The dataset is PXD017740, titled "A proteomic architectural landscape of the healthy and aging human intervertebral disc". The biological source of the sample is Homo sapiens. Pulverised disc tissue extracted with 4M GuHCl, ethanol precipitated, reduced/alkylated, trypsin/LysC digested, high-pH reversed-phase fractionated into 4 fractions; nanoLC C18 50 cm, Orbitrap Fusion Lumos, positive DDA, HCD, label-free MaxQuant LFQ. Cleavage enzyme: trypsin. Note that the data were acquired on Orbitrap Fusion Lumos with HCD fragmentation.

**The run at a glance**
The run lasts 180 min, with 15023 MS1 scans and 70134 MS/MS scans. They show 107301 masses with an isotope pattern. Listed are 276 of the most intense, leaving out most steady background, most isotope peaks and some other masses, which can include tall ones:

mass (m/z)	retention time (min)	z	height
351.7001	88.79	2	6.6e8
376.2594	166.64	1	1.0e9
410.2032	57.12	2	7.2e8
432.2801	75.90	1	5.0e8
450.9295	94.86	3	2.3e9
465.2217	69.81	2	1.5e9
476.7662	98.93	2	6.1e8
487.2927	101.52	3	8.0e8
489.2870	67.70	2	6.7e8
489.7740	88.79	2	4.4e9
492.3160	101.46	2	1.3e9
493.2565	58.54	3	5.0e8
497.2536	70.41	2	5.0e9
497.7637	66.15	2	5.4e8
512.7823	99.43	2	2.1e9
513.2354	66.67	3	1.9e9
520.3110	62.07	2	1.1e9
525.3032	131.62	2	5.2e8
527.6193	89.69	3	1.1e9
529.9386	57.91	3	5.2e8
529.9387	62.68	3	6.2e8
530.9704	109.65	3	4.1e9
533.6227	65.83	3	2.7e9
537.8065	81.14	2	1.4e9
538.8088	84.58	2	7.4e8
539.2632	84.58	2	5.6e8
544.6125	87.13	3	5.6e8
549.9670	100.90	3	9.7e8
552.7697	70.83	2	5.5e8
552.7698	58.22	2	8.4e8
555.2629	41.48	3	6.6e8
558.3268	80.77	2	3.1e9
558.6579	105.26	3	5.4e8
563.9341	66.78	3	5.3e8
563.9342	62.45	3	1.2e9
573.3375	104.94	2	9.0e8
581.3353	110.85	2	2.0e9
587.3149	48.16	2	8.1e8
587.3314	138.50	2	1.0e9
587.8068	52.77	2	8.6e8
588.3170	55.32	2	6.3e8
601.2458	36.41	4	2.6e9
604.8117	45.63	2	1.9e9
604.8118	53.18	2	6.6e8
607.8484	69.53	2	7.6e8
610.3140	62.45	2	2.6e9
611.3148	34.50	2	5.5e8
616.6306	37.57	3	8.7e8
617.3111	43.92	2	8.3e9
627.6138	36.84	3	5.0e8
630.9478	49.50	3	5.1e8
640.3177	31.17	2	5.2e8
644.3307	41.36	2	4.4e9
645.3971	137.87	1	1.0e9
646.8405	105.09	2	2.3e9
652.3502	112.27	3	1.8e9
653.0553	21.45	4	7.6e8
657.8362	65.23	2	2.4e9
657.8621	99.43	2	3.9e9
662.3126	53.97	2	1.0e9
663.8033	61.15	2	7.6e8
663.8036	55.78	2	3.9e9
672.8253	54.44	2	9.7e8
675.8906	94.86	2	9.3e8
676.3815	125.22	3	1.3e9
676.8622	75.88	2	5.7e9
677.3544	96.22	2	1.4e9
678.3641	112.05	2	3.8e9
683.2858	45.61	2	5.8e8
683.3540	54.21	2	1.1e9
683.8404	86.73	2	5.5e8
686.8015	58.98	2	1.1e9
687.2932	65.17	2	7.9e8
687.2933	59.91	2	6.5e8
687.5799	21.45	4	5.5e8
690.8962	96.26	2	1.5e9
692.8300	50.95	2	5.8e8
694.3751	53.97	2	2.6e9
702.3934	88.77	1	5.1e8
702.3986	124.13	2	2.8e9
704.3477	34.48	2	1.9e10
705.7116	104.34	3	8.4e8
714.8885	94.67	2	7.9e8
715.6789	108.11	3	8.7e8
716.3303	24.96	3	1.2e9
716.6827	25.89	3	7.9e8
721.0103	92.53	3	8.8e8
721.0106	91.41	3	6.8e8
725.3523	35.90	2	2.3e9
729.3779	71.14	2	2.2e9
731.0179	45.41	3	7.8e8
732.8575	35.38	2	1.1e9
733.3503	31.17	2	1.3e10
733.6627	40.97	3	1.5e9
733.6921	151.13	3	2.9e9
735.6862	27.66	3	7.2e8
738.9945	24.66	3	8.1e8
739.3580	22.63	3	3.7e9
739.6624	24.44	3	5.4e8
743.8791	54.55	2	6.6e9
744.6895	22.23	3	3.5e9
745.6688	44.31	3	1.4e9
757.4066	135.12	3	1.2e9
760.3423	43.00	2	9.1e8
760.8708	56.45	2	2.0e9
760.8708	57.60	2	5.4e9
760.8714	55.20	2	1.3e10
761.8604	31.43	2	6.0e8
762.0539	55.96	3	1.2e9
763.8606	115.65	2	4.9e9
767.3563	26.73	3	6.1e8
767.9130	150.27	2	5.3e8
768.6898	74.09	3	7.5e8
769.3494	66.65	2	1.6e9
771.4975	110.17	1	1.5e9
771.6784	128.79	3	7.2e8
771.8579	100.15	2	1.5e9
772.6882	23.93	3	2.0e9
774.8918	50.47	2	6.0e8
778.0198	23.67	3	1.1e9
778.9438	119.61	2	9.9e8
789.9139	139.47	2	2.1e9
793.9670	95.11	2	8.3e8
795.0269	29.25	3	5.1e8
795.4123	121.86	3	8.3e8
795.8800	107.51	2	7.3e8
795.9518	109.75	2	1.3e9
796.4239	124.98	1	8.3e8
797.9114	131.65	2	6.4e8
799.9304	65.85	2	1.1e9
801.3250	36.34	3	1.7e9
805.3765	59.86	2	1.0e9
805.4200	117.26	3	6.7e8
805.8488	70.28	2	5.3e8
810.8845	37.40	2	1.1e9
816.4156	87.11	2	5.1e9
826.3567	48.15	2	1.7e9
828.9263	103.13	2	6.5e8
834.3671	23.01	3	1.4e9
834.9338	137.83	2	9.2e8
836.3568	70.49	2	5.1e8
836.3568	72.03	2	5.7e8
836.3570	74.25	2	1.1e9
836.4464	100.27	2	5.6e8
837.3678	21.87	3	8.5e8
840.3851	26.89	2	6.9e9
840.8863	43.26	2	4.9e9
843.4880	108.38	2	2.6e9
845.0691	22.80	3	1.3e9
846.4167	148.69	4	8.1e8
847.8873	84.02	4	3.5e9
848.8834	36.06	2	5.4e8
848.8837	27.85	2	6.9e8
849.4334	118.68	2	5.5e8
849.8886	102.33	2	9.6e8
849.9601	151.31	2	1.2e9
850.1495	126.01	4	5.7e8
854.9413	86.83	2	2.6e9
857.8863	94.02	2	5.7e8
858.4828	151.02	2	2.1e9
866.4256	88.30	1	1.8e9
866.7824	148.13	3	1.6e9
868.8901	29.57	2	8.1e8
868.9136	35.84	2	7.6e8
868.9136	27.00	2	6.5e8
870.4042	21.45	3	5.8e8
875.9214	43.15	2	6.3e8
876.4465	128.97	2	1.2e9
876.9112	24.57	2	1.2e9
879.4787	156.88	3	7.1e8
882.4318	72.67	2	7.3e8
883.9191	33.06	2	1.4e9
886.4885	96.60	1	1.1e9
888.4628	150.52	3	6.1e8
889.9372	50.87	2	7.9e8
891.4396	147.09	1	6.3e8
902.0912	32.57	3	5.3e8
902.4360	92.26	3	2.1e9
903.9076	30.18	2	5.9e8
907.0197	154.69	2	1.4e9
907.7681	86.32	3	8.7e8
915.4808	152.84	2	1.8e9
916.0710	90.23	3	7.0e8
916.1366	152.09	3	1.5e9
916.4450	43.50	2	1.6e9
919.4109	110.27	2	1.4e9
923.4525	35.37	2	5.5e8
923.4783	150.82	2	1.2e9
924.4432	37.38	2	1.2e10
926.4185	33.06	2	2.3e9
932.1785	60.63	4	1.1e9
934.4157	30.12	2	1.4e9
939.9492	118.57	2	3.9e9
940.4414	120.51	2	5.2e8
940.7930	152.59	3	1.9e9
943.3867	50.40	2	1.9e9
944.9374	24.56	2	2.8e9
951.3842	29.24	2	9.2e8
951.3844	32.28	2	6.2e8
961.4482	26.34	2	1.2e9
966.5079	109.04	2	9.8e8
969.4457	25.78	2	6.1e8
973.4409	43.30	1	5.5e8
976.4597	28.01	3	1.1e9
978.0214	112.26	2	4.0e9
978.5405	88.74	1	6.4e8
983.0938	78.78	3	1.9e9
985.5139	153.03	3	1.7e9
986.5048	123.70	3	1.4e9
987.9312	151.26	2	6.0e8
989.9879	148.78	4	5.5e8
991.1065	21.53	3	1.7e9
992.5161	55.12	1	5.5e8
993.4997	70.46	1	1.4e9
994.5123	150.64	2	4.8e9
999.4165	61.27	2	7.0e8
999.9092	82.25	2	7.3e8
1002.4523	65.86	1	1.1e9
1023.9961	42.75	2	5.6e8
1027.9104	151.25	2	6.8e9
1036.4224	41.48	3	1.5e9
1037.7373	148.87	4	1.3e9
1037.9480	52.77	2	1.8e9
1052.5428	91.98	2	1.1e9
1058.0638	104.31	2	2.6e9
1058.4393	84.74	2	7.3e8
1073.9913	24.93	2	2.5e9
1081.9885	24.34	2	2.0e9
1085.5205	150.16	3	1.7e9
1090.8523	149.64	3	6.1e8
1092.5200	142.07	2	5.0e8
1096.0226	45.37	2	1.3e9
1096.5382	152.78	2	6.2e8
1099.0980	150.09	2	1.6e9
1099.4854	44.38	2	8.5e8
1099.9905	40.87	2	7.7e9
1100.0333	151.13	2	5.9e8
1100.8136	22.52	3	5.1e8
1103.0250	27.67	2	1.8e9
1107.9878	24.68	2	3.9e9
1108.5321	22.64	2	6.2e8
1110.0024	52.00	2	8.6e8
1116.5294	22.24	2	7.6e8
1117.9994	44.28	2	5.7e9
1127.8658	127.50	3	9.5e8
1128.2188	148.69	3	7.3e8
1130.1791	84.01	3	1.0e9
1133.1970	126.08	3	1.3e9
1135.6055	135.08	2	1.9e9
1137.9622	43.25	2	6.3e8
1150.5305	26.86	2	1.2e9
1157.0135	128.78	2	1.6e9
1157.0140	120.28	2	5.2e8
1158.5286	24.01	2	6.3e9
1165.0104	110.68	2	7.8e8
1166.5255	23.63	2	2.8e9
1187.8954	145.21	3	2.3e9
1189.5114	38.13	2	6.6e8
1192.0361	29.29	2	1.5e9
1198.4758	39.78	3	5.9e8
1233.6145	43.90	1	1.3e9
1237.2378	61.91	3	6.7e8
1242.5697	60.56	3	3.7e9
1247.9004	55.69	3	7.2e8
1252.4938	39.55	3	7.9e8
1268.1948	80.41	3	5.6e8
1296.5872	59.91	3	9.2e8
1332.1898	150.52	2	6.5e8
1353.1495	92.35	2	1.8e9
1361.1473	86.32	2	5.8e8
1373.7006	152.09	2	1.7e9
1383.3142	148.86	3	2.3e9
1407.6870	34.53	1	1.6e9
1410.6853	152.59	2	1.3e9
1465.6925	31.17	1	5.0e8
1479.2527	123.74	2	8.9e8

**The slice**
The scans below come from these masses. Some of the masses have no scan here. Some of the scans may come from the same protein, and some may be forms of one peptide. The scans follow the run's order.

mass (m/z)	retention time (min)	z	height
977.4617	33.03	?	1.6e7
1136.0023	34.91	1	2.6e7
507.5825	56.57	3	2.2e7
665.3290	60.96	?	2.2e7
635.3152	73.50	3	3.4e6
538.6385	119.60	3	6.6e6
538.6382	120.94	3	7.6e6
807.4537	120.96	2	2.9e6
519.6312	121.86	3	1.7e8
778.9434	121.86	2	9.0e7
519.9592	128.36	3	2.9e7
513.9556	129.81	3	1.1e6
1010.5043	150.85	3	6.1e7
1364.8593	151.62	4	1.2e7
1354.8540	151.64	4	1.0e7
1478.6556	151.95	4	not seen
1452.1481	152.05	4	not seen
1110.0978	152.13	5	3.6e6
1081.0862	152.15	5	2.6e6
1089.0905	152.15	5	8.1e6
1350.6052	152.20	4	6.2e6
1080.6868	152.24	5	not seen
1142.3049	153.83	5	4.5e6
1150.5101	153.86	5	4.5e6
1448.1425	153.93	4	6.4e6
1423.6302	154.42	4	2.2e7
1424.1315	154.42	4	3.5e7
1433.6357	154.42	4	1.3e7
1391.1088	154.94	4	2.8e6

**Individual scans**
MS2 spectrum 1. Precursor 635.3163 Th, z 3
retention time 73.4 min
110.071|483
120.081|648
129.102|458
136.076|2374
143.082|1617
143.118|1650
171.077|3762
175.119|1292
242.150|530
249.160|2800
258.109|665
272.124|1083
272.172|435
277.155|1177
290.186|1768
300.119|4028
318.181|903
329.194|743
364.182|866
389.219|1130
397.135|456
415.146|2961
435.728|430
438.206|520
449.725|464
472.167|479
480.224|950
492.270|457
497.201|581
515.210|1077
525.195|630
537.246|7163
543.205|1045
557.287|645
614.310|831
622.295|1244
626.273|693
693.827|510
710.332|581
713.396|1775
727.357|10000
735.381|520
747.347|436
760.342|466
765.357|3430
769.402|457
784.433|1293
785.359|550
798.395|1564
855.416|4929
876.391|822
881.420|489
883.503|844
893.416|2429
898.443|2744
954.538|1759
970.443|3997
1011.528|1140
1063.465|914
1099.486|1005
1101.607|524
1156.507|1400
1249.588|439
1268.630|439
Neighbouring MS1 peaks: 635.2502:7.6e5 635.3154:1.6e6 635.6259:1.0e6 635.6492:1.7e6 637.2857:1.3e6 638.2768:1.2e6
Peptide: LYLQHNEIQEVGSSMR
Confidence: 0.99
Protein: Fibromodulin (FMOD, Q06828)
Marked peaks:
110.071|483 immonium H
120.081|648 ?
129.102|458 ?
136.076|2374 immonium Y
143.082|1617 ?
143.118|1650 ?
171.077|3762 ?
175.119|1292 y_1
242.150|530 ?
249.160|2800 a_2
258.109|665 ?
272.124|1083 ?
272.172|435 ?
277.155|1177 b_2
290.186|1768 ?
300.119|4028 ?
318.181|903 ?
329.194|743 ?
364.182|866 ?
389.219|1130 ?
397.135|456 ?
415.146|2961 ?
435.728|430 ?
438.206|520 y_8-H2O++
449.725|464 b_7++
472.167|479 ?
480.224|950 y_4
492.270|457 ?
497.201|581 ?
515.210|1077 ?
525.195|630 ?
537.246|7163 y_5
543.205|1045 ?
557.287|645 ?
614.310|831 ?
622.295|1244 ?
626.273|693 ?
693.827|510 y_12++
710.332|581 ?
713.396|1775 ?
727.357|10000 ?
735.381|520 ?
747.347|436 y_7-H2O
760.342|466 ?
765.357|3430 y_7
769.402|457 b_6
784.433|1293 ?
785.359|550 ?
798.395|1564 ?
855.416|4929 ?
876.391|822 y_8-NH3
881.420|489 b_7-NH3
883.503|844 ?
893.416|2429 y_8
898.443|2744 b_7
954.538|1759 ?
970.443|3997 ?
1011.528|1140 b_8
1063.465|914 ?
1099.486|1005 ?
1101.607|524 ?
1156.507|1400 ?
1249.588|439 y_11
1268.630|439 b_10

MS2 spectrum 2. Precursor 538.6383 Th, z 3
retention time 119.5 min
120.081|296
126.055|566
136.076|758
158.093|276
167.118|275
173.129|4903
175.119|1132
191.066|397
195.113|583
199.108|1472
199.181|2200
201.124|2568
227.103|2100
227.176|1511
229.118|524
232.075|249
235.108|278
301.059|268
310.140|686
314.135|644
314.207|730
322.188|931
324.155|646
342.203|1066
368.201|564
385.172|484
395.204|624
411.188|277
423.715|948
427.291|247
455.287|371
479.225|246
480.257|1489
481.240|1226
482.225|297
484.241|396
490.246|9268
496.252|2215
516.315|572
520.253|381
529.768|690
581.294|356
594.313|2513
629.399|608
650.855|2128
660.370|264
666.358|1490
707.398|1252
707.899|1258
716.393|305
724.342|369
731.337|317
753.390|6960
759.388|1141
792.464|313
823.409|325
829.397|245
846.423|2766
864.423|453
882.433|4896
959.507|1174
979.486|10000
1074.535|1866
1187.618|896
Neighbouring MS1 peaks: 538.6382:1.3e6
Peptide: SLILLDLSYNH(+57.02)LR
Confidence: 0.70
Other possibilities: other, 0.30
Protein: Fibromodulin (FMOD, Q06828), if the peptide is right
Marked peaks:
120.081|296 ?
126.055|566 ?
136.076|758 immonium Y
158.093|276 y_1-NH3
167.118|275 ?
173.129|4903 a_2
175.119|1132 y_1
191.066|397 ?
195.113|583 ?
199.108|1472 ?
199.181|2200 ?
201.124|2568 b_2
227.103|2100 ?
227.176|1511 ?
229.118|524 ?
232.075|249 ?
235.108|278 ?
301.059|268 ?
310.140|686 ?
314.135|644 ?
314.207|730 b_3
322.188|931 ?
324.155|646 ?
342.203|1066 int(LLD)
368.201|564 ?
385.172|484 ?
395.204|624 ?
411.188|277 ?
423.715|948 y_6++
427.291|247 b_4
455.287|371 int(ILLD)
479.225|246 ?
480.257|1489 y_7++
481.240|1226 ?
482.225|297 ?
484.241|396 ?
490.246|9268 ?
496.252|2215 ?
516.315|572 ?
520.253|381 ?
529.768|690 ?
581.294|356 ?
594.313|2513 y_9++
629.399|608 ?
650.855|2128 y_10++
660.370|264 ?
666.358|1490 ?
707.398|1252 y_11++
707.899|1258 y_11++ isotope
716.393|305 ?
724.342|369 ?
731.337|317 ?
753.390|6960 ?
759.388|1141 y_5
792.464|313 ?
823.409|325 ?
829.397|245 y_6-NH3
846.423|2766 y_6
864.423|453 ?
882.433|4896 ?
959.507|1174 y_7
979.486|10000 ?
1074.535|1866 y_8
1187.618|896 y_9

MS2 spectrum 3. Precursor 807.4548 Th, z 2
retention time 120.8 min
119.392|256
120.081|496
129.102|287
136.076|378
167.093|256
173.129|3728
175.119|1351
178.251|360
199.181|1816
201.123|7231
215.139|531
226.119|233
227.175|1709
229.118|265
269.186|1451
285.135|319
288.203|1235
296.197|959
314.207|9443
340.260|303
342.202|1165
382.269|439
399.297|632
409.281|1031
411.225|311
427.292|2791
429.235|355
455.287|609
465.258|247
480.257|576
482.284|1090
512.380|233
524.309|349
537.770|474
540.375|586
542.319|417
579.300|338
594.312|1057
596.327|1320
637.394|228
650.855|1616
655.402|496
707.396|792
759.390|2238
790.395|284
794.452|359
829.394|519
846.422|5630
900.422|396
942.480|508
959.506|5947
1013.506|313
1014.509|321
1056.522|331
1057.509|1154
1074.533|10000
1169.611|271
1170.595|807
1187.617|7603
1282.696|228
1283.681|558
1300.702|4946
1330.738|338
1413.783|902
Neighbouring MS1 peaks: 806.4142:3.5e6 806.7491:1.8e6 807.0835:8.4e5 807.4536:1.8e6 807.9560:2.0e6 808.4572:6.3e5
Peptide: SLILLDLSYNH(+57.02)LR
Confidence: 0.90
Protein: Fibromodulin (FMOD, Q06828)
Marked peaks:
119.392|256 ?
120.081|496 ?
129.102|287 ?
136.076|378 immonium Y
167.093|256 ?
173.129|3728 a_2
175.119|1351 y_1
178.251|360 ?
199.181|1816 int(LI-CO)
201.123|7231 b_2
215.139|531 ?
226.119|233 ?
227.175|1709 int(LI)
229.118|265 int(LD)
269.186|1451 ?
285.135|319 ?
288.203|1235 y_2
296.197|959 b_3-H2O
314.207|9443 b_3
340.260|303 int(LIL)
342.202|1165 int(LLD)
382.269|439 ?
399.297|632 a_4
409.281|1031 b_4-H2O
411.225|311 ?
427.292|2791 b_4
429.235|355 int(LDLS)
455.287|609 int(ILLD)
465.258|247 y_3-NH3
480.257|576 y_7++
482.284|1090 y_3
512.380|233 a_5
524.309|349 ?
537.770|474 y_8++
540.375|586 b_5
542.319|417 ?
579.300|338 y_4-NH3
594.312|1057 y_9++
596.327|1320 y_4
637.394|228 b_6-H2O
650.855|1616 y_10++
655.402|496 b_6
707.396|792 y_11++
759.390|2238 y_5
790.395|284 ?
794.452|359 ?
829.394|519 y_6-NH3
846.422|5630 y_6
900.422|396 ?
942.480|508 y_7-NH3
959.506|5947 y_7
1013.506|313 ?
1014.509|321 ?
1056.522|331 y_8-H2O
1057.509|1154 y_8-NH3
1074.533|10000 y_8
1169.611|271 y_9-H2O
1170.595|807 y_9-NH3
1187.617|7603 y_9
1282.696|228 y_10-H2O
1283.681|558 y_10-NH3
1300.702|4946 y_10
1330.738|338 ?
1413.783|902 y_11

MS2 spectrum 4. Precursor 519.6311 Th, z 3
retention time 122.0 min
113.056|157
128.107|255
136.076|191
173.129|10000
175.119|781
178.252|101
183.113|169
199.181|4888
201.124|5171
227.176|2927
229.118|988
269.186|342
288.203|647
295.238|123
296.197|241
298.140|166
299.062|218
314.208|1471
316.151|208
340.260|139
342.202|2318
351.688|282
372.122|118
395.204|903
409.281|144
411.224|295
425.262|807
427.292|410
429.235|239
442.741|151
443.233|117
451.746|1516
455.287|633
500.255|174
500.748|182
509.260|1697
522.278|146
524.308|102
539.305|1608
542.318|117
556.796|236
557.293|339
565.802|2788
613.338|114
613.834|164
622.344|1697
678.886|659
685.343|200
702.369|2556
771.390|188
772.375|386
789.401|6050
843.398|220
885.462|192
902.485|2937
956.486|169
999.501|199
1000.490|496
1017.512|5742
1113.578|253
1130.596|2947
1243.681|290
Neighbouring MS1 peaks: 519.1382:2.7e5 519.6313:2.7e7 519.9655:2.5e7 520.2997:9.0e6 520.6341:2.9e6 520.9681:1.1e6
Compared with scan 3, the neutral mass is about 57.02 Da lighter. The peaks in common include that scan's b_2, b_3, b_4, y_1 and y_2. Moved by the same mass: scan 3's y_3 to 425.262, y_4 to 539.305, y_5 to 702.369, y_6 to 789.401, y_7 to 902.485.
Peptide: SLILLDLSYNHLR
Confidence: 0.99
Protein: Fibromodulin (FMOD, Q06828)
Marked peaks:
113.056|157 ?
128.107|255 ?
136.076|191 immonium Y
173.129|10000 a_2
175.119|781 y_1
178.252|101 ?
183.113|169 b_2-H2O
199.181|4888 int(LI-CO)
201.124|5171 b_2
227.176|2927 int(LI)
229.118|988 int(LD)
269.186|342 ?
288.203|647 y_2
295.238|123 ?
296.197|241 b_3-H2O
298.140|166 int(DLS-H2O)
299.062|218 ?
314.208|1471 b_3
316.151|208 int(DLS)
340.260|139 int(LIL)
342.202|2318 int(LLD)
351.688|282 y_5++
372.122|118 ?
395.204|903 y_6++
409.281|144 b_4-H2O
411.224|295 ?
425.262|807 y_3
427.292|410 b_4
429.235|239 int(LDLS)
442.741|151 y_7-H2O++
443.233|117 y_7-NH3++
451.746|1516 y_7++
455.287|633 int(ILLD)
500.255|174 y_8-H2O++
500.748|182 y_8-NH3++
509.260|1697 y_8++
522.278|146 y_4-NH3
524.308|102 ?
539.305|1608 y_4
542.318|117 ?
556.796|236 y_9-H2O++
557.293|339 y_9-NH3++
565.802|2788 y_9++
613.338|114 y_10-H2O++
613.834|164 y_10-NH3++
622.344|1697 y_10++
678.886|659 y_11++
685.343|200 y_5-NH3
702.369|2556 y_5
771.390|188 y_6-H2O
772.375|386 y_6-NH3
789.401|6050 y_6
843.398|220 ?
885.462|192 y_7-NH3
902.485|2937 y_7
956.486|169 ?
999.501|199 y_8-H2O
1000.490|496 y_8-NH3
1017.512|5742 y_8
1113.578|253 y_9-NH3
1130.596|2947 y_9
1243.681|290 y_10

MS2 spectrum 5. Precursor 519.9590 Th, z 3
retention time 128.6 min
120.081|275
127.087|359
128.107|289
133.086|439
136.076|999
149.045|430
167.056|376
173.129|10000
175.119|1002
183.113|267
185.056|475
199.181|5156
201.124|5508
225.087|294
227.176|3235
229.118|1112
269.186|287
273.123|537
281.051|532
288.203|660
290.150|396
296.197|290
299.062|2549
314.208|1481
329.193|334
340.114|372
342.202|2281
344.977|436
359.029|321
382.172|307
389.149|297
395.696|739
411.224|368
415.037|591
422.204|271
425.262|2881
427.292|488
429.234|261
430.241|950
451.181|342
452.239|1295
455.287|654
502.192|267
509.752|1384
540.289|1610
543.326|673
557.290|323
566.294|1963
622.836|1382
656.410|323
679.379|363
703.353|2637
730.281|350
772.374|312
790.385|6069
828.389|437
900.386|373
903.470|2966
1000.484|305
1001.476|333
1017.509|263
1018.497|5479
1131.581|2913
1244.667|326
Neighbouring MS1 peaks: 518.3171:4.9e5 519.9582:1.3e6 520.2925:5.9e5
Relative to scan 4, this peptide measures about 0.98 Da heavier. The peaks in common include that scan's b_2, b_3, b_4, y_1, y_2 and y_3. Moved by the same mass, divided by the ion's charge: that scan's y_4 to 540.289, y_5 to 703.353, y_6 to 790.385, y_6++ to 395.696, y_7 to 903.470.
Peptide: SLILLDLSYN(+0.98)HLR
Confidence: 0.99
Protein: Fibromodulin (FMOD, Q06828)
Marked peaks:
120.081|275 ?
127.087|359 ?
128.107|289 ?
133.086|439 ?
136.076|999 immonium Y
149.045|430 ?
167.056|376 ?
173.129|10000 a_2
175.119|1002 y_1
183.113|267 b_2-H2O
185.056|475 ?
199.181|5156 int(LI-CO)
201.124|5508 b_2
225.087|294 ?
227.176|3235 int(LI)
229.118|1112 int(LD)
269.186|287 ?
273.123|537 ?
281.051|532 ?
288.203|660 y_2
290.150|396 ?
296.197|290 b_3-H2O
299.062|2549 ?
314.208|1481 b_3
329.193|334 ?
340.114|372 ?
342.202|2281 int(LLD)
344.977|436 ?
359.029|321 ?
382.172|307 ?
389.149|297 ?
395.696|739 y_6++
411.224|368 ?
415.037|591 ?
422.204|271 ?
425.262|2881 y_3
427.292|488 b_4
429.234|261 int(LDLS)
430.241|950 ?
451.181|342 ?
452.239|1295 y_7++
455.287|654 int(ILLD)
502.192|267 ?
509.752|1384 y_8++
540.289|1610 y_4
543.326|673 ?
557.290|323 y_9-H2O++
566.294|1963 y_9++
622.836|1382 y_10++
656.410|323 ?
679.379|363 y_11++
703.353|2637 y_5
730.281|350 ?
772.374|312 y_6-H2O
790.385|6069 y_6
828.389|437 ?
900.386|373 ?
903.470|2966 y_7
1000.484|305 y_8-H2O
1001.476|333 y_8-NH3
1017.509|263 ?
1018.497|5479 y_8
1131.581|2913 y_9
1244.667|326 y_10

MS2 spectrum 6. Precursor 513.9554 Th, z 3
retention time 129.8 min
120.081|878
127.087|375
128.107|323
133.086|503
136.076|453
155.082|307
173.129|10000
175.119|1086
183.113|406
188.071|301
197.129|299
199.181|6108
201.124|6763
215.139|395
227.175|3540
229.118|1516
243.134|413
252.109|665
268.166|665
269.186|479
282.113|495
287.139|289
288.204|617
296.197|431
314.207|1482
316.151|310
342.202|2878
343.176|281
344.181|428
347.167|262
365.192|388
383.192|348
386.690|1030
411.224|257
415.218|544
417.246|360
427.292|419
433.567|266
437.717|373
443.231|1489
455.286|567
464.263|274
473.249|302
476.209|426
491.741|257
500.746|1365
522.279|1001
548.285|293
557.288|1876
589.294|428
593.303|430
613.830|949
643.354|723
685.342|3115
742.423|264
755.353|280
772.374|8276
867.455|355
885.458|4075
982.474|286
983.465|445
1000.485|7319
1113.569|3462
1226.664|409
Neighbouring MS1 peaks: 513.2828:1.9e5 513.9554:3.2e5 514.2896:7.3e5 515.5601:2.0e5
Against scan 4, this peptide measures about 17.03 Da lighter. The peaks in common include that scan's b_2, b_3, b_4, y_1 and y_2. Moved by the same mass, divided by the ion's charge: that scan's y_4 to 522.279, y_5 to 685.342, y_5++ to 343.176, y_6 to 772.374, y_6++ to 386.690.
Peptide: SLILLDLSYN(-17.03)HLR
Confidence: 0.70
Other possibilities: other, 0.30
Protein: Fibromodulin (FMOD, Q06828), if the peptide is right
Marked peaks:
120.081|878 ?
127.087|375 ?
128.107|323 ?
133.086|503 ?
136.076|453 immonium Y
155.082|307 ?
173.129|10000 a_2
175.119|1086 y_1
183.113|406 b_2-H2O
188.071|301 ?
197.129|299 ?
199.181|6108 int(LI-CO)
201.124|6763 b_2
215.139|395 ?
227.175|3540 int(LI)
229.118|1516 int(LD)
243.134|413 ?
252.109|665 ?
268.166|665 ?
269.186|479 ?
282.113|495 ?
287.139|289 ?
288.204|617 y_2
296.197|431 b_3-H2O
314.207|1482 b_3
316.151|310 int(DLS)
342.202|2878 int(LLD)
343.176|281 y_5++
344.181|428 ?
347.167|262 ?
365.192|388 ?
383.192|348 ?
386.690|1030 y_6++
411.224|257 ?
415.218|544 ?
417.246|360 ?
427.292|419 b_4
433.567|266 ?
437.717|373 ?
443.231|1489 y_7++
455.286|567 int(ILLD)
464.263|274 ?
473.249|302 ?
476.209|426 ?
491.741|257 y_8-H2O++
500.746|1365 y_8++
522.279|1001 y_4
548.285|293 y_9-H2O++
557.288|1876 y_9++
589.294|428 ?
593.303|430 ?
613.830|949 y_10++
643.354|723 ?
685.342|3115 y_5
742.423|264 ?
755.353|280 y_6-NH3
772.374|8276 y_6
867.455|355 y_7-H2O
885.458|4075 y_7
982.474|286 y_8-H2O
983.465|445 y_8-NH3
1000.485|7319 y_8
1113.569|3462 y_9
1226.664|409 y_10

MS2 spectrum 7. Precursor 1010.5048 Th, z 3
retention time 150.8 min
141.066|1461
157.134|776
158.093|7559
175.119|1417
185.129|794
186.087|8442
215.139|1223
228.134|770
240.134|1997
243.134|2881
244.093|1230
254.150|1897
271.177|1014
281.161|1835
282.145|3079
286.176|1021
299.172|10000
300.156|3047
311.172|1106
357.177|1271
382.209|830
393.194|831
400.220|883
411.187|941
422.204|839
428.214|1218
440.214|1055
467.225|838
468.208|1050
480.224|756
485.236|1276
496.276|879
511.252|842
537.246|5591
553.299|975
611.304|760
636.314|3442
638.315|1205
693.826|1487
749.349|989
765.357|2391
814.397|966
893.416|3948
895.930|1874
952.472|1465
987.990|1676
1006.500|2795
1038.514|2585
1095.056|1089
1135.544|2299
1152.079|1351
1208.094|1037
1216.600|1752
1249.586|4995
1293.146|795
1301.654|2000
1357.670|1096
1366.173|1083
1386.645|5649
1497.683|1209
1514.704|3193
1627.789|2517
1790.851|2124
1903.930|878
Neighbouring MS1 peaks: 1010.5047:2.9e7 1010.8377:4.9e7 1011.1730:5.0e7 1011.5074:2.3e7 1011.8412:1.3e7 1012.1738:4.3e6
Compared with scan 1, this peptide measures about 1125.57 Da heavier. Recurring here: that scan's y_1, y_4, y_5, y_7, y_8, y_11 and y_12++.
Peptide: NALEGLENLTALYLQHNEIQEVGSSMR
Confidence: 0.99
Protein: Fibromodulin (FMOD, Q06828)
Marked peaks:
141.066|1461 ?
157.134|776 int(AL-CO)
158.093|7559 a_2
175.119|1417 y_1
185.129|794 int(AL)
186.087|8442 b_2
215.139|1223 int(LT)
228.134|770 int(NL)
240.134|1997 ?
243.134|2881 int(LE)
244.093|1230 int(EN)
254.150|1897 ?
271.177|1014 a_3
281.161|1835 b_3-H2O
282.145|3079 b_3-NH3
286.176|1021 int(LTA)
299.172|10000 b_3
300.156|3047 int(LEG)
311.172|1106 ?
357.177|1271 int(LEN)
382.209|830 ?
393.194|831 y_3
400.220|883 a_4
411.187|941 b_4-NH3
422.204|839 ?
428.214|1218 b_4
440.214|1055 ?
467.225|838 b_5-H2O
468.208|1050 b_5-NH3
480.224|756 y_4
485.236|1276 b_5
496.276|879 ?
511.252|842 ?
537.246|5591 y_5
553.299|975 ?
611.304|760 ?
636.314|3442 y_6
638.315|1205 ?
693.826|1487 y_12++
749.349|989 y_13-NH3++
765.357|2391 y_7
814.397|966 y_14++
893.416|3948 y_8
895.930|1874 y_15++
952.472|1465 y_16++
987.990|1676 y_17++
1006.500|2795 y_9
1038.514|2585 y_18++
1095.056|1089 y_19++
1135.544|2299 y_10
1152.079|1351 y_20++
1208.094|1037 y_21-NH3++
1216.600|1752 y_21++
1249.586|4995 y_11
1293.146|795 y_23-NH3++
1301.654|2000 y_23++
1357.670|1096 y_24-NH3++
1366.173|1083 y_24++
1386.645|5649 y_12
1497.683|1209 y_13-NH3
1514.704|3193 y_13
1627.789|2517 y_14
1790.851|2124 y_15
1903.930|878 y_16

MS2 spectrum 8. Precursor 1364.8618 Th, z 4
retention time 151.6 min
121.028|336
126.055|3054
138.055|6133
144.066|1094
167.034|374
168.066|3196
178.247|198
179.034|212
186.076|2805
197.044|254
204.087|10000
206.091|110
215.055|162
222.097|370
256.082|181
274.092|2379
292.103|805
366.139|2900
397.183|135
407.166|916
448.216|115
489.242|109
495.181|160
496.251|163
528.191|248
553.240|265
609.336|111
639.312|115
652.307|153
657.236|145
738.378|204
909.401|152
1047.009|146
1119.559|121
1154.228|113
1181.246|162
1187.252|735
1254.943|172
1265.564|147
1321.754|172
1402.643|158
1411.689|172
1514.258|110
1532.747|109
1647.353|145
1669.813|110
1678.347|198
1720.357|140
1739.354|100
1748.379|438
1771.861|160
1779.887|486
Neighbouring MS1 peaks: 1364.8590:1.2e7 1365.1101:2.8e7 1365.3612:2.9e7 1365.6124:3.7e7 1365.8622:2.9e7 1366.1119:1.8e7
Peptide: VPNNALEGLENLTALYLQHNEIQEVGSSM(+15.99)R with an N-glycan of about 2101 Da, composition not settled
Confidence: 0.90
Protein: Fibromodulin (FMOD, Q06828)
Marked peaks:
121.028|336 ?
126.055|3054 ?
138.055|6133 HexNAc fragment
144.066|1094 HexNAc fragment
167.034|374 ?
168.066|3196 HexNAc-2H2O
178.247|198 ?
179.034|212 ?
186.076|2805 HexNAc-H2O
197.044|254 ?
204.087|10000 HexNAc
206.091|110 ?
215.055|162 ?
222.097|370 ?
256.082|181 ?
274.092|2379 NeuAc-H2O
292.103|805 NeuAc
366.139|2900 HexHexNAc
397.183|135 int(PNNA)
407.166|916 ?
448.216|115 ?
489.242|109 y_5-CH4SO
495.181|160 ?
496.251|163 b_5
528.191|248 Hex2HexNAc
553.240|265 y_5
609.336|111 b_6
639.312|115 int(PNNALE)
652.307|153 y_6
657.236|145 HexHexNAcNeuAc
738.378|204 b_7
909.401|152 y_8
1047.009|146 ?
1119.559|121 ?
1154.228|113 ?
1181.246|162 ?
1187.252|735 ?
1254.943|172 ?
1265.564|147 ?
1321.754|172 ?
1402.643|158 y_12
1411.689|172 ?
1514.258|110 y_27-H2O++
1532.747|109 ?
1647.353|145 ?
1669.813|110 ?
1678.347|198 Y0++
1720.357|140 ?
1739.354|100 ?
1748.379|438 ?
1771.861|160 ?
1779.887|486 Y1++

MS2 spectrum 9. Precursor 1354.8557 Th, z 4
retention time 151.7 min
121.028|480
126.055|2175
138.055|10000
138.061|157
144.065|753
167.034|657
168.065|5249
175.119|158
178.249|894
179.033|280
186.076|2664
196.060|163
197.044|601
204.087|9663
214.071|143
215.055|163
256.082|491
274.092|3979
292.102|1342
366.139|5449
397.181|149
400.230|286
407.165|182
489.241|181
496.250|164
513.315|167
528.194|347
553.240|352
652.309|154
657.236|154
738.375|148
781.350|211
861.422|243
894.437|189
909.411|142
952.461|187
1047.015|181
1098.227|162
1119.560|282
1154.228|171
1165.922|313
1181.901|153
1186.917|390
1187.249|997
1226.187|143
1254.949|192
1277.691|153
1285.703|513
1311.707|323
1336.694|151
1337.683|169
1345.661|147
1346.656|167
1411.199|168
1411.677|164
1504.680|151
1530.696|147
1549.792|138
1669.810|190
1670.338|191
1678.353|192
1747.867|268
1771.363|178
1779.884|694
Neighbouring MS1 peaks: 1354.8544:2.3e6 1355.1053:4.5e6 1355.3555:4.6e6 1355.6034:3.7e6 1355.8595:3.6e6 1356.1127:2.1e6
Peptide: not identified

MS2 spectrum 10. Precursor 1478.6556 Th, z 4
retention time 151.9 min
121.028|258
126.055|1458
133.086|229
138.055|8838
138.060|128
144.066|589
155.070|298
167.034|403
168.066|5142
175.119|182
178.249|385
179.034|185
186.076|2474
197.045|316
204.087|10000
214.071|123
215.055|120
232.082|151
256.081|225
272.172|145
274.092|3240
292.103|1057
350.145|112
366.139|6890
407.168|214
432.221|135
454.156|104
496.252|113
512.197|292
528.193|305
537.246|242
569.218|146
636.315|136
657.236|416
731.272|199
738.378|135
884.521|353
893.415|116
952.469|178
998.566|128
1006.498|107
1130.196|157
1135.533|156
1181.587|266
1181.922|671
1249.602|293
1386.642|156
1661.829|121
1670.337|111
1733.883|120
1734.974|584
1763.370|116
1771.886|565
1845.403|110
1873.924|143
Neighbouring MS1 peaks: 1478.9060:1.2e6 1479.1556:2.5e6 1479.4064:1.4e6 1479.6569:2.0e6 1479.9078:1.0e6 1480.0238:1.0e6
Peptide: VPNNALEGLENLTALYLQHNEIQEVGSSMR carrying about 2571 Da of N-glycan of unsettled composition, taking the precursor as the M+1 isotope peak
Confidence: 0.90
Protein: Fibromodulin (FMOD, Q06828)
Marked peaks:
121.028|258 ?
126.055|1458 ?
133.086|229 ?
138.055|8838 HexNAc fragment
138.060|128 ?
144.066|589 HexNAc fragment
155.070|298 ?
167.034|403 ?
168.066|5142 HexNAc-2H2O
175.119|182 y_1
178.249|385 ?
179.034|185 ?
186.076|2474 HexNAc-H2O
197.045|316 ?
204.087|10000 HexNAc
214.071|123 ?
215.055|120 ?
232.082|151 ?
256.081|225 ?
272.172|145 ?
274.092|3240 NeuAc-H2O
292.103|1057 NeuAc
350.145|112 ?
366.139|6890 HexHexNAc
407.168|214 ?
432.221|135 ?
454.156|104 ?
496.252|113 b_5
512.197|292 HexHexNAcFuc
528.193|305 Hex2HexNAc
537.246|242 y_5
569.218|146 ?
636.315|136 y_6
657.236|416 HexHexNAcNeuAc
731.272|199 ?
738.378|135 b_7
884.521|353 ?
893.415|116 y_8
952.469|178 y_16++
998.566|128 ?
1006.498|107 y_9
1130.196|157 ?
1135.533|156 y_10
1181.587|266 Y1+++
1181.922|671 Y1+++ isotope
1249.602|293 ?
1386.642|156 y_12
1661.829|121 ?
1670.337|111 Y0++
1733.883|120 ?
1734.974|584 ?
1763.370|116 ?
1771.886|565 Y1++
1845.403|110 ?
1873.924|143 ?

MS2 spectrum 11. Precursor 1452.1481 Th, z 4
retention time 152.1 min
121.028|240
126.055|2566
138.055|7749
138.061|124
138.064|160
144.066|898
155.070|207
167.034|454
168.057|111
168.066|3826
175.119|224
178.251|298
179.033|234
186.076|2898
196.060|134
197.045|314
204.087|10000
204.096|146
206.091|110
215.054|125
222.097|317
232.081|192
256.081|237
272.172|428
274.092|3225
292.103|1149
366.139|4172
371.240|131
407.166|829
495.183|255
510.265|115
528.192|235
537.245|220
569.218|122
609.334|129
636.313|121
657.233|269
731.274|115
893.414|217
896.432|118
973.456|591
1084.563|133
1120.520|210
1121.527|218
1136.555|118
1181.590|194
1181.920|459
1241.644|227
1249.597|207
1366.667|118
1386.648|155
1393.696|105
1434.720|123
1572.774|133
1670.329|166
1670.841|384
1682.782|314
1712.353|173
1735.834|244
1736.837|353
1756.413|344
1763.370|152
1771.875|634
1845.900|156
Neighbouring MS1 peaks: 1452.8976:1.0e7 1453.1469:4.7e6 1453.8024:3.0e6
Peptide: VPNNALEGLENLTALYLQHNEIQEVGSSMR plus an N-glycan near 2466 Da; its composition is open
Confidence: 0.90
Protein: Fibromodulin (FMOD, Q06828)
Marked peaks:
121.028|240 ?
126.055|2566 ?
138.055|7749 HexNAc fragment
138.061|124 ?
138.064|160 ?
144.066|898 HexNAc fragment
155.070|207 ?
167.034|454 ?
168.057|111 ?
168.066|3826 HexNAc-2H2O
175.119|224 y_1
178.251|298 ?
179.033|234 ?
186.076|2898 HexNAc-H2O
196.060|134 ?
197.045|314 ?
204.087|10000 HexNAc
204.096|146 ?
206.091|110 ?
215.054|125 ?
222.097|317 ?
232.081|192 ?
256.081|237 ?
272.172|428 ?
274.092|3225 NeuAc-H2O
292.103|1149 NeuAc
366.139|4172 HexHexNAc
371.240|131 ?
407.166|829 ?
495.183|255 ?
510.265|115 int(PNNAL)
528.192|235 Hex2HexNAc
537.245|220 y_5
569.218|122 ?
609.334|129 b_6
636.313|121 y_6
657.233|269 HexHexNAcNeuAc
731.274|115 ?
893.414|217 y_8
896.432|118 ?
973.456|591 ?
1084.563|133 ?
1120.520|210 ?
1121.527|218 ?
1136.555|118 ?
1181.590|194 Y1+++
1181.920|459 Y1+++ isotope
1241.644|227 ?
1249.597|207 y_11
1366.667|118 ?
1386.648|155 y_12
1393.696|105 b_25-NH3++
1434.720|123 ?
1572.774|133 ?
1670.329|166 Y0++
1670.841|384 Y0++ isotope
1682.782|314 ?
1712.353|173 ?
1735.834|244 ?
1736.837|353 ?
1756.413|344 ?
1763.370|152 ?
1771.875|634 Y1++
1845.900|156 ?

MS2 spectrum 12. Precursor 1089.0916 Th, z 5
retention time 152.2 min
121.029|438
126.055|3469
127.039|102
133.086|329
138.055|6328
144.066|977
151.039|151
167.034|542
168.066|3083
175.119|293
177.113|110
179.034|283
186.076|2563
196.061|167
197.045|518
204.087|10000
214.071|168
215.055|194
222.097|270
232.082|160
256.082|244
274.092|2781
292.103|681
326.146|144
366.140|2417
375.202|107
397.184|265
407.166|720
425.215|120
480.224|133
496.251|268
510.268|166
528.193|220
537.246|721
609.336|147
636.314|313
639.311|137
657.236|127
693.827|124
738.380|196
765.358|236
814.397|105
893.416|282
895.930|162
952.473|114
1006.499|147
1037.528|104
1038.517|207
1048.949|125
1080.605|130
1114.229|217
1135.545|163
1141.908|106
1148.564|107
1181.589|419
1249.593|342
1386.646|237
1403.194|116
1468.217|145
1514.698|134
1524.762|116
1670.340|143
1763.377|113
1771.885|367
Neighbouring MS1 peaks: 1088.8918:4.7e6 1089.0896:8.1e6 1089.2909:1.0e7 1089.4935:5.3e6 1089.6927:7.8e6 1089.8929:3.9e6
Peptide: VPNNALEGLENLTALYLQHNEIQEVGSSMR carrying about 2102 Da of N-glycan of unsettled composition
Confidence: 0.90
Protein: Fibromodulin (FMOD, Q06828)
Marked peaks:
121.029|438 ?
126.055|3469 ?
127.039|102 ?
133.086|329 ?
138.055|6328 HexNAc fragment
144.066|977 HexNAc fragment
151.039|151 ?
167.034|542 ?
168.066|3083 HexNAc-2H2O
175.119|293 y_1
177.113|110 ?
179.034|283 ?
186.076|2563 HexNAc-H2O
196.061|167 ?
197.045|518 ?
204.087|10000 HexNAc
214.071|168 ?
215.055|194 ?
222.097|270 ?
232.082|160 ?
256.082|244 ?
274.092|2781 ?
292.103|681 ?
326.146|144 int(PNN)
366.140|2417 HexHexNAc
375.202|107 ?
397.184|265 int(PNNA)
407.166|720 ?
425.215|120 b_4
480.224|133 y_4
496.251|268 b_5
510.268|166 int(PNNAL)
528.193|220 Hex2HexNAc
537.246|721 y_5
609.336|147 b_6
636.314|313 y_6
639.311|137 int(PNNALE)
657.236|127 ?
693.827|124 y_12++
738.380|196 b_7
765.358|236 y_7
814.397|105 y_14++
893.416|282 y_8
895.930|162 y_15++
952.473|114 y_16++
1006.499|147 y_9
1037.528|104 b_10
1038.517|207 y_18++
1048.949|125 ?
1080.605|130 ?
1114.229|217 ?
1135.545|163 y_10
1141.908|106 ?
1148.564|107 ?
1181.589|419 Y1+++
1249.593|342 y_11
1386.646|237 y_12
1403.194|116 ?
1468.217|145 ?
1514.698|134 y_13
1524.762|116 ?
1670.340|143 Y0++
1763.377|113 ?
1771.885|367 Y1++

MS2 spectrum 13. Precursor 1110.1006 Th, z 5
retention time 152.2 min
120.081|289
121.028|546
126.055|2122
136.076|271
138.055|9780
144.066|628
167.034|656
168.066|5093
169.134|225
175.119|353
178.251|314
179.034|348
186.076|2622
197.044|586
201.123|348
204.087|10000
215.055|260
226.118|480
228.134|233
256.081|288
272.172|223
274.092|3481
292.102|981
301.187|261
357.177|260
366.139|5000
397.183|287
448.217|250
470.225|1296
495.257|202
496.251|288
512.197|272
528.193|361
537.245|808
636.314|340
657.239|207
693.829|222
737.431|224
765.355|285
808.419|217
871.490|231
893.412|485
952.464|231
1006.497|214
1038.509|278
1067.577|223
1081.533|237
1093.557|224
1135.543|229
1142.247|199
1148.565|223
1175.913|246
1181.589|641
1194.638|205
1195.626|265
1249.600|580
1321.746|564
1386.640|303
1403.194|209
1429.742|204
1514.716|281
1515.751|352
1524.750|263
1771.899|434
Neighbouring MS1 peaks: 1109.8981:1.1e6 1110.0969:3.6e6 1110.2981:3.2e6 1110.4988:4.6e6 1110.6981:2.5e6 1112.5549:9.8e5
Peptide: unknown

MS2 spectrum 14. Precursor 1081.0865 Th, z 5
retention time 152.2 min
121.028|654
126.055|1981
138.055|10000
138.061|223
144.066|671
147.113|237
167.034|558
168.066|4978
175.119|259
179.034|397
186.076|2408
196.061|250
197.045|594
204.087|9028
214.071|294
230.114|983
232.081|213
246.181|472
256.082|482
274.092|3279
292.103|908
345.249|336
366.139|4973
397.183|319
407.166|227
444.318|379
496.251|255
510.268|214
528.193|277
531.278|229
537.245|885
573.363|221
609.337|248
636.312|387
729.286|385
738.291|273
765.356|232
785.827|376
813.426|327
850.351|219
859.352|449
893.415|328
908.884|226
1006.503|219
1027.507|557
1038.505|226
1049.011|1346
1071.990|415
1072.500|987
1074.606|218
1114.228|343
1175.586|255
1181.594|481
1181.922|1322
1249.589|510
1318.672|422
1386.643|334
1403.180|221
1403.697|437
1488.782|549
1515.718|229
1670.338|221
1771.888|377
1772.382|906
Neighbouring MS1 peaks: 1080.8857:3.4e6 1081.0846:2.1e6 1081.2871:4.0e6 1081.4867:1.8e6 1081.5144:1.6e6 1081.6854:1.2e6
Peptide: VPNNALEGLENLTALYLQHNEIQEVGSSMR carrying about 2061 Da of N-glycan of unsettled composition, taking the precursor as the M+1 isotope peak
Confidence: 0.90
Protein: Fibromodulin (FMOD, Q06828)
Marked peaks:
121.028|654 ?
126.055|1981 ?
138.055|10000 HexNAc fragment
138.061|223 ?
144.066|671 HexNAc fragment
147.113|237 ?
167.034|558 ?
168.066|4978 HexNAc-2H2O
175.119|259 y_1
179.034|397 ?
186.076|2408 HexNAc-H2O
196.061|250 ?
197.045|594 ?
204.087|9028 HexNAc
214.071|294 ?
230.114|983 ?
232.081|213 ?
246.181|472 ?
256.082|482 ?
274.092|3279 ?
292.103|908 ?
345.249|336 ?
366.139|4973 HexHexNAc
397.183|319 int(PNNA)
407.166|227 ?
444.318|379 ?
496.251|255 b_5
510.268|214 int(PNNAL)
528.193|277 Hex2HexNAc
531.278|229 ?
537.245|885 y_5
573.363|221 ?
609.337|248 b_6
636.312|387 y_6
729.286|385 ?
738.291|273 ?
765.356|232 y_7
785.827|376 ?
813.426|327 ?
850.351|219 ?
859.352|449 ?
893.415|328 y_8
908.884|226 ?
1006.503|219 y_9
1027.507|557 ?
1038.505|226 y_18++
1049.011|1346 ?
1071.990|415 ?
1072.500|987 ?
1074.606|218 ?
1114.228|343 ?
1175.586|255 ?
1181.594|481 Y1+++
1181.922|1322 Y1+++ isotope
1249.589|510 y_11
1318.672|422 ?
1386.643|334 y_12
1403.180|221 ?
1403.697|437 ?
1488.782|549 ?
1515.718|229 ?
1670.338|221 Y0++
1771.888|377 Y1++
1772.382|906 Y1++ isotope

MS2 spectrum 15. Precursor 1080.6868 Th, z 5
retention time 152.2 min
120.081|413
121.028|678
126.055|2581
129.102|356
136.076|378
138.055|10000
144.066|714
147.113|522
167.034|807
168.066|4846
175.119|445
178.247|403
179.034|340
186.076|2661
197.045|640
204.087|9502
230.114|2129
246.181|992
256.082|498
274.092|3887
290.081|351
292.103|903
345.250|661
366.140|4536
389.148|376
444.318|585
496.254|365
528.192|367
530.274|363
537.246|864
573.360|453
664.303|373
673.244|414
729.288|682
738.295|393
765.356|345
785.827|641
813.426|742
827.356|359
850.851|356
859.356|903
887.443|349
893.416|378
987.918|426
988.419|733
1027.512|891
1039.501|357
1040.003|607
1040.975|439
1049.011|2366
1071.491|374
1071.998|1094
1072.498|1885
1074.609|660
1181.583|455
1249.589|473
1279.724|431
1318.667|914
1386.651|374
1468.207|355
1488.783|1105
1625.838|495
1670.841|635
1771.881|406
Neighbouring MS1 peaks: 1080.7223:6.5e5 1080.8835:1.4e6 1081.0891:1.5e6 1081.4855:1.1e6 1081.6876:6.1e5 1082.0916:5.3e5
Peptide: no peptide assigned

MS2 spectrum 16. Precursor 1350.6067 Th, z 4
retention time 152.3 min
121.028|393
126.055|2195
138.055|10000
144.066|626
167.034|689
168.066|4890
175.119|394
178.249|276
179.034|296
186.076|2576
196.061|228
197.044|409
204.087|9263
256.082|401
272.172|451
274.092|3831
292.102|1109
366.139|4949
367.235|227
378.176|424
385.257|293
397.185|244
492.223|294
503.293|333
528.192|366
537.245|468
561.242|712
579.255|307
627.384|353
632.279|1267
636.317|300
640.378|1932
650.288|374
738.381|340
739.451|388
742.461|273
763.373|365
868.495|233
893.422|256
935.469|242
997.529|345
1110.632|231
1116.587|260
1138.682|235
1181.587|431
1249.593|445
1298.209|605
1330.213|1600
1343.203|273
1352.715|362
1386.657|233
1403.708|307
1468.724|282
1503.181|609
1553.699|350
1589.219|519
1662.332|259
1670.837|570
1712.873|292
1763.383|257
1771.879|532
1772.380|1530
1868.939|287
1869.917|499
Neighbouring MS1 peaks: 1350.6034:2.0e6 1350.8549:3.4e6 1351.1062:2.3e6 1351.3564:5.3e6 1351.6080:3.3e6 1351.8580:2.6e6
Peptide: unknown

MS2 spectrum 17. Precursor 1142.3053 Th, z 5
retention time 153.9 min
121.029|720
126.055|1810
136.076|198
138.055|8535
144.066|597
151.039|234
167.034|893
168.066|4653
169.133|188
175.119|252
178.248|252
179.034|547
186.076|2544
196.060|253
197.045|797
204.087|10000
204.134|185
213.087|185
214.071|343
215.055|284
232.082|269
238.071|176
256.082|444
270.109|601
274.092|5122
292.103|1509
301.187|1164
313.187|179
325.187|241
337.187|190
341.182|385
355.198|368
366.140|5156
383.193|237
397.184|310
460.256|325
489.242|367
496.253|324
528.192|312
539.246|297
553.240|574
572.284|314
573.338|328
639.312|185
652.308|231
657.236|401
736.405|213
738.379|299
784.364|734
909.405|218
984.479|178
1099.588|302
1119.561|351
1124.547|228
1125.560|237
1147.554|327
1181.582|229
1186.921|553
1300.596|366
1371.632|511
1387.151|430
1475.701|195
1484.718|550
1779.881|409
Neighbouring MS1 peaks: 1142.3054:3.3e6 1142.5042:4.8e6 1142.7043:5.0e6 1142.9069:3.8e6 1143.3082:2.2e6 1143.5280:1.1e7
Peptide: none found

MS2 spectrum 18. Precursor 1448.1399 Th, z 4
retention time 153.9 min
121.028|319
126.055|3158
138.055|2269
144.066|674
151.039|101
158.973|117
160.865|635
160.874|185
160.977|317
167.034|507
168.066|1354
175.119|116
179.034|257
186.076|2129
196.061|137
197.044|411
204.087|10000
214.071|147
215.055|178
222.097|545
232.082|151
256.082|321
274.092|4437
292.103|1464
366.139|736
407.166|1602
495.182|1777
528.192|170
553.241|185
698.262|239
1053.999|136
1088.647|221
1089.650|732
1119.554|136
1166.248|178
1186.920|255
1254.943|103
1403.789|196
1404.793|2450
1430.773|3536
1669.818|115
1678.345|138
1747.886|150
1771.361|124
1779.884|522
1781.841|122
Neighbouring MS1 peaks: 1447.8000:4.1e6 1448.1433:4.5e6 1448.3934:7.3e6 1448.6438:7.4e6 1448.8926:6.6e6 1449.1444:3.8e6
Peptide: unknown

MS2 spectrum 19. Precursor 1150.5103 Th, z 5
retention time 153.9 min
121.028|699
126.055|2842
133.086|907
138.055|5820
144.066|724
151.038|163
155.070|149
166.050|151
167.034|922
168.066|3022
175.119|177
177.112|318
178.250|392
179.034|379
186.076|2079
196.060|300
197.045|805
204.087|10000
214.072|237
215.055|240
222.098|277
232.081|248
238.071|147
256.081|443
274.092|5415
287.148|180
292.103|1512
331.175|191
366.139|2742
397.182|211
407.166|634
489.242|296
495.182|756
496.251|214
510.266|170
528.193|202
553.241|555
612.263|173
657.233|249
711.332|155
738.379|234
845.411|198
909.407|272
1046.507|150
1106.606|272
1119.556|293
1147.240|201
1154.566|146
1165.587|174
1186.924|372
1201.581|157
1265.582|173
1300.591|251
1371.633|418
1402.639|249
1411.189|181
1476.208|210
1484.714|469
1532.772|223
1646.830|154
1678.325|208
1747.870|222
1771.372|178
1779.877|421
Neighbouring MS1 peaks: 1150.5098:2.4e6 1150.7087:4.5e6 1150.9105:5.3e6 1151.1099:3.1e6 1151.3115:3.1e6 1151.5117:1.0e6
Peptide: VPNNALEGLENLTALYLQHNEIQEVGSSM(+15.99)R, glycosylated (about 2393 Da of glycan, composition uncertain)
Confidence: 0.90
Protein: Fibromodulin (FMOD, Q06828)
Marked peaks:
121.028|699 ?
126.055|2842 ?
133.086|907 ?
138.055|5820 HexNAc fragment
144.066|724 HexNAc fragment
151.038|163 ?
155.070|149 ?
166.050|151 ?
167.034|922 ?
168.066|3022 HexNAc-2H2O
175.119|177 y_1
177.112|318 ?
178.250|392 ?
179.034|379 ?
186.076|2079 HexNAc-H2O
196.060|300 ?
197.045|805 ?
204.087|10000 HexNAc
214.072|237 ?
215.055|240 ?
222.098|277 ?
232.081|248 ?
238.071|147 ?
256.081|443 ?
274.092|5415 NeuAc-H2O
287.148|180 ?
292.103|1512 NeuAc
331.175|191 ?
366.139|2742 HexHexNAc
397.182|211 int(PNNA)
407.166|634 ?
489.242|296 y_5-CH4SO
495.182|756 ?
496.251|214 b_5
510.266|170 int(PNNAL)
528.193|202 Hex2HexNAc
553.241|555 y_5
612.263|173 ?
657.233|249 HexHexNAcNeuAc
711.332|155 ?
738.379|234 b_7
845.411|198 y_8-CH4SO
909.407|272 y_8
1046.507|150 y_18++
1106.606|272 ?
1119.556|293 ?
1147.240|201 ?
1154.566|146 ?
1165.587|174 ?
1186.924|372 Y1+++
1201.581|157 y_11-CH4SO
1265.582|173 y_11
1300.591|251 ?
1371.633|418 ?
1402.639|249 y_12
1411.189|181 ?
1476.208|210 ?
1484.714|469 ?
1532.772|223 ?
1646.830|154 ?
1678.325|208 Y0++
1747.870|222 ?
1771.372|178 ?
1779.877|421 Y1++

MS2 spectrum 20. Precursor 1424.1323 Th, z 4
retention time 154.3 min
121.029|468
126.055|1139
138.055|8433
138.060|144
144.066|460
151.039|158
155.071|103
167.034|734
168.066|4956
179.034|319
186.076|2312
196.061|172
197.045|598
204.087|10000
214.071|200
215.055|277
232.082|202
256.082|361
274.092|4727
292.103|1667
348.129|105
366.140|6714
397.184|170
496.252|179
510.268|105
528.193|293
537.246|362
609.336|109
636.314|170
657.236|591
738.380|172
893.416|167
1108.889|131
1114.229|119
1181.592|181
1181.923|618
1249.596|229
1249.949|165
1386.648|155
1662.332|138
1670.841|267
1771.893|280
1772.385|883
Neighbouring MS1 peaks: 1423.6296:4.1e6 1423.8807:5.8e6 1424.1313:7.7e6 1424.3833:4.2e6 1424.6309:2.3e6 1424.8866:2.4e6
Peptide: not identified

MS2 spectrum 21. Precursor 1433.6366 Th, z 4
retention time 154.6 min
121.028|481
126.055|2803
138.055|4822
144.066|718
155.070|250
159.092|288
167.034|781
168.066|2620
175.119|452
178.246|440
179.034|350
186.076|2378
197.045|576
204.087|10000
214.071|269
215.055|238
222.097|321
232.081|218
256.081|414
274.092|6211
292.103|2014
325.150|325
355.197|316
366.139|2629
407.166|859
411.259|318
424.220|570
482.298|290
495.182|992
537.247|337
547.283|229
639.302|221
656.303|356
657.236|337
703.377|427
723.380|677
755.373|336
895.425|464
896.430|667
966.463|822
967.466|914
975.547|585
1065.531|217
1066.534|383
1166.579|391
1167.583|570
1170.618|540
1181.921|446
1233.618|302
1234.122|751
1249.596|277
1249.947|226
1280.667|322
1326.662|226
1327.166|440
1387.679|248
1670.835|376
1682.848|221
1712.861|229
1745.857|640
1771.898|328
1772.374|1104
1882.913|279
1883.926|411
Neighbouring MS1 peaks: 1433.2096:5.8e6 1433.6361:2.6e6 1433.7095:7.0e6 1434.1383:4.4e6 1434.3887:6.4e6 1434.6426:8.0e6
Peptide: no reliable match

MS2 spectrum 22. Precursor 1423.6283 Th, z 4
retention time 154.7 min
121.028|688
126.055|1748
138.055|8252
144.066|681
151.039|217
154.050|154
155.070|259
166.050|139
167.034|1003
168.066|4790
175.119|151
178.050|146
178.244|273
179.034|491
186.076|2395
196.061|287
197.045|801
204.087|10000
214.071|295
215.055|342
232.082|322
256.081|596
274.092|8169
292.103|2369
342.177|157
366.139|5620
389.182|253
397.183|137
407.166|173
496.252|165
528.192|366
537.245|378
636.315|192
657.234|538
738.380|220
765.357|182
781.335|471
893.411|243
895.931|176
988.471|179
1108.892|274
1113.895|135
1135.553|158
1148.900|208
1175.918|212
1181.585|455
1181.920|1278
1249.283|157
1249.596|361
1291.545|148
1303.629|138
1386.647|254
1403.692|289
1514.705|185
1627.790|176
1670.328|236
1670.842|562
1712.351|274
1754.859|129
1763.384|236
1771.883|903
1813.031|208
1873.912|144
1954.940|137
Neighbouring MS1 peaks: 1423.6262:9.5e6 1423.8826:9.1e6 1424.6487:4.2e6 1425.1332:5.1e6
Peptide: VPNNALEGLENLTALYLQHNEIQEVGSSMR with an N-glycan of about 2352 Da, composition not settled
Confidence: 0.90
Protein: Fibromodulin (FMOD, Q06828)
Marked peaks:
121.028|688 ?
126.055|1748 ?
138.055|8252 HexNAc fragment
144.066|681 HexNAc fragment
151.039|217 ?
154.050|154 ?
155.070|259 ?
166.050|139 ?
167.034|1003 ?
168.066|4790 HexNAc-2H2O
175.119|151 y_1
178.050|146 ?
178.244|273 ?
179.034|491 ?
186.076|2395 HexNAc-H2O
196.061|287 ?
197.045|801 ?
204.087|10000 HexNAc
214.071|295 ?
215.055|342 ?
232.082|322 ?
256.081|596 ?
274.092|8169 NeuAc-H2O
292.103|2369 NeuAc
342.177|157 ?
366.139|5620 HexHexNAc
389.182|253 ?
397.183|137 int(PNNA)
407.166|173 ?
496.252|165 b_5
528.192|366 Hex2HexNAc
537.245|378 y_5
636.315|192 y_6
657.234|538 HexHexNAcNeuAc
738.380|220 b_7
765.357|182 y_7
781.335|471 ?
893.411|243 y_8
895.931|176 y_15++
988.471|179 ?
1108.892|274 ?
1113.895|135 Y0+++
1135.553|158 y_10
1148.900|208 ?
1175.918|212 ?
1181.585|455 Y1+++
1181.920|1278 Y1+++ isotope
1249.283|157 Y2+++
1249.596|361 y_11
1291.545|148 ?
1303.629|138 ?
1386.647|254 y_12
1403.692|289 ?
1514.705|185 y_13
1627.790|176 y_14
1670.328|236 Y0++
1670.842|562 Y0++ isotope
1712.351|274 ?
1754.859|129 ?
1763.384|236 ?
1771.883|903 Y1++
1813.031|208 ?
1873.912|144 ?
1954.940|137 ?

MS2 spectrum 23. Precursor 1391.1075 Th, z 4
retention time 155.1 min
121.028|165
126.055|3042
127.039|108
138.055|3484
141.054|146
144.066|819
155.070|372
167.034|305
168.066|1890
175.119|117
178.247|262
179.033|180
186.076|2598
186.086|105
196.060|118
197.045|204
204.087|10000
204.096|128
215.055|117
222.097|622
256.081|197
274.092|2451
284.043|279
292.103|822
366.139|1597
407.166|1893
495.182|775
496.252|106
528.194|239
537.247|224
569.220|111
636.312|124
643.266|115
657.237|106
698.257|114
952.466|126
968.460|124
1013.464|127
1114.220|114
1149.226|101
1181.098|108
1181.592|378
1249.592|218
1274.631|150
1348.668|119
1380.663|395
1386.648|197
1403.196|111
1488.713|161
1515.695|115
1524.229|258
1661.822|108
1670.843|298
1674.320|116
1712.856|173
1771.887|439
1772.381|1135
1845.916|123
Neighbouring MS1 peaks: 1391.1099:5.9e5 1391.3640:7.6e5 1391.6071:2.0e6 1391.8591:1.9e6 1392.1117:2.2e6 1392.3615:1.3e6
Peptide: no reliable match

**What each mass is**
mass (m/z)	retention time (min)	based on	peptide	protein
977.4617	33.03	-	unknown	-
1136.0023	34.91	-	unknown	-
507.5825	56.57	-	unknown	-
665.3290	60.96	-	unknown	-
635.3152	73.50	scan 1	LYLQHNEIQEVGSSMR	FMOD
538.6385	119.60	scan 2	SLILLDLSYNH(+57.02)LR (uncertain)	FMOD, if the peptide is right
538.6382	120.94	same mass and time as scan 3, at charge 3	SLILLDLSYNH(+57.02)LR	FMOD
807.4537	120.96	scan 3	SLILLDLSYNH(+57.02)LR	FMOD
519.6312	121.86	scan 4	SLILLDLSYNHLR	FMOD
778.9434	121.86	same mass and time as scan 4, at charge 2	SLILLDLSYNHLR	FMOD
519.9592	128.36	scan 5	SLILLDLSYN(+0.98)HLR	FMOD
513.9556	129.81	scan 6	SLILLDLSYN(-17.03)HLR (uncertain)	FMOD, if the peptide is right
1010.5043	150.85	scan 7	NALEGLENLTALYLQHNEIQEVGSSMR	FMOD
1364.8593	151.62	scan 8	VPNNALEGLENLTALYLQHNEIQEVGSSM(+15.99)R carrying about 2101 Da of N-glycan of unsettled composition	FMOD
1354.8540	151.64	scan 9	unknown	-
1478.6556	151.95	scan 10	VPNNALEGLENLTALYLQHNEIQEVGSSMR carrying about 2571 Da of N-glycan of unsettled composition, taking the precursor as the M+1 isotope peak	FMOD
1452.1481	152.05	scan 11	VPNNALEGLENLTALYLQHNEIQEVGSSMR carrying about 2466 Da of N-glycan of unsettled composition	FMOD
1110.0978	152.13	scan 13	unknown	-
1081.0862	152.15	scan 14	VPNNALEGLENLTALYLQHNEIQEVGSSMR, glycosylated (about 2061 Da of glycan, composition uncertain), taking the precursor as the M+1 isotope peak	FMOD
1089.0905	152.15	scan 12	VPNNALEGLENLTALYLQHNEIQEVGSSMR carrying about 2102 Da of N-glycan of unsettled composition	FMOD
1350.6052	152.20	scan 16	unknown	-
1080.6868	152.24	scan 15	unknown	-
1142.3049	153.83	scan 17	unknown	-
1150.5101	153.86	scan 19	VPNNALEGLENLTALYLQHNEIQEVGSSM(+15.99)R carrying about 2393 Da of N-glycan of unsettled composition	FMOD
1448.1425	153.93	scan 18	unknown	-
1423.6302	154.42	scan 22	VPNNALEGLENLTALYLQHNEIQEVGSSMR, glycosylated (about 2352 Da of glycan, composition uncertain)	FMOD
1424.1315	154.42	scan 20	unknown	-
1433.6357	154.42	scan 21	unknown	-
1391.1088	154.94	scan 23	unknown	-

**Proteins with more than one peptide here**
- Scans 1, 3, 4, 5, 7, 8, 10, 11, 12, 14, 19 and 22: 4 peptides of Fibromodulin (FMOD, Q06828). These scans cover residues 191-220 and 224-236 of its 376 residues. Scans 2 and 6 may belong here too.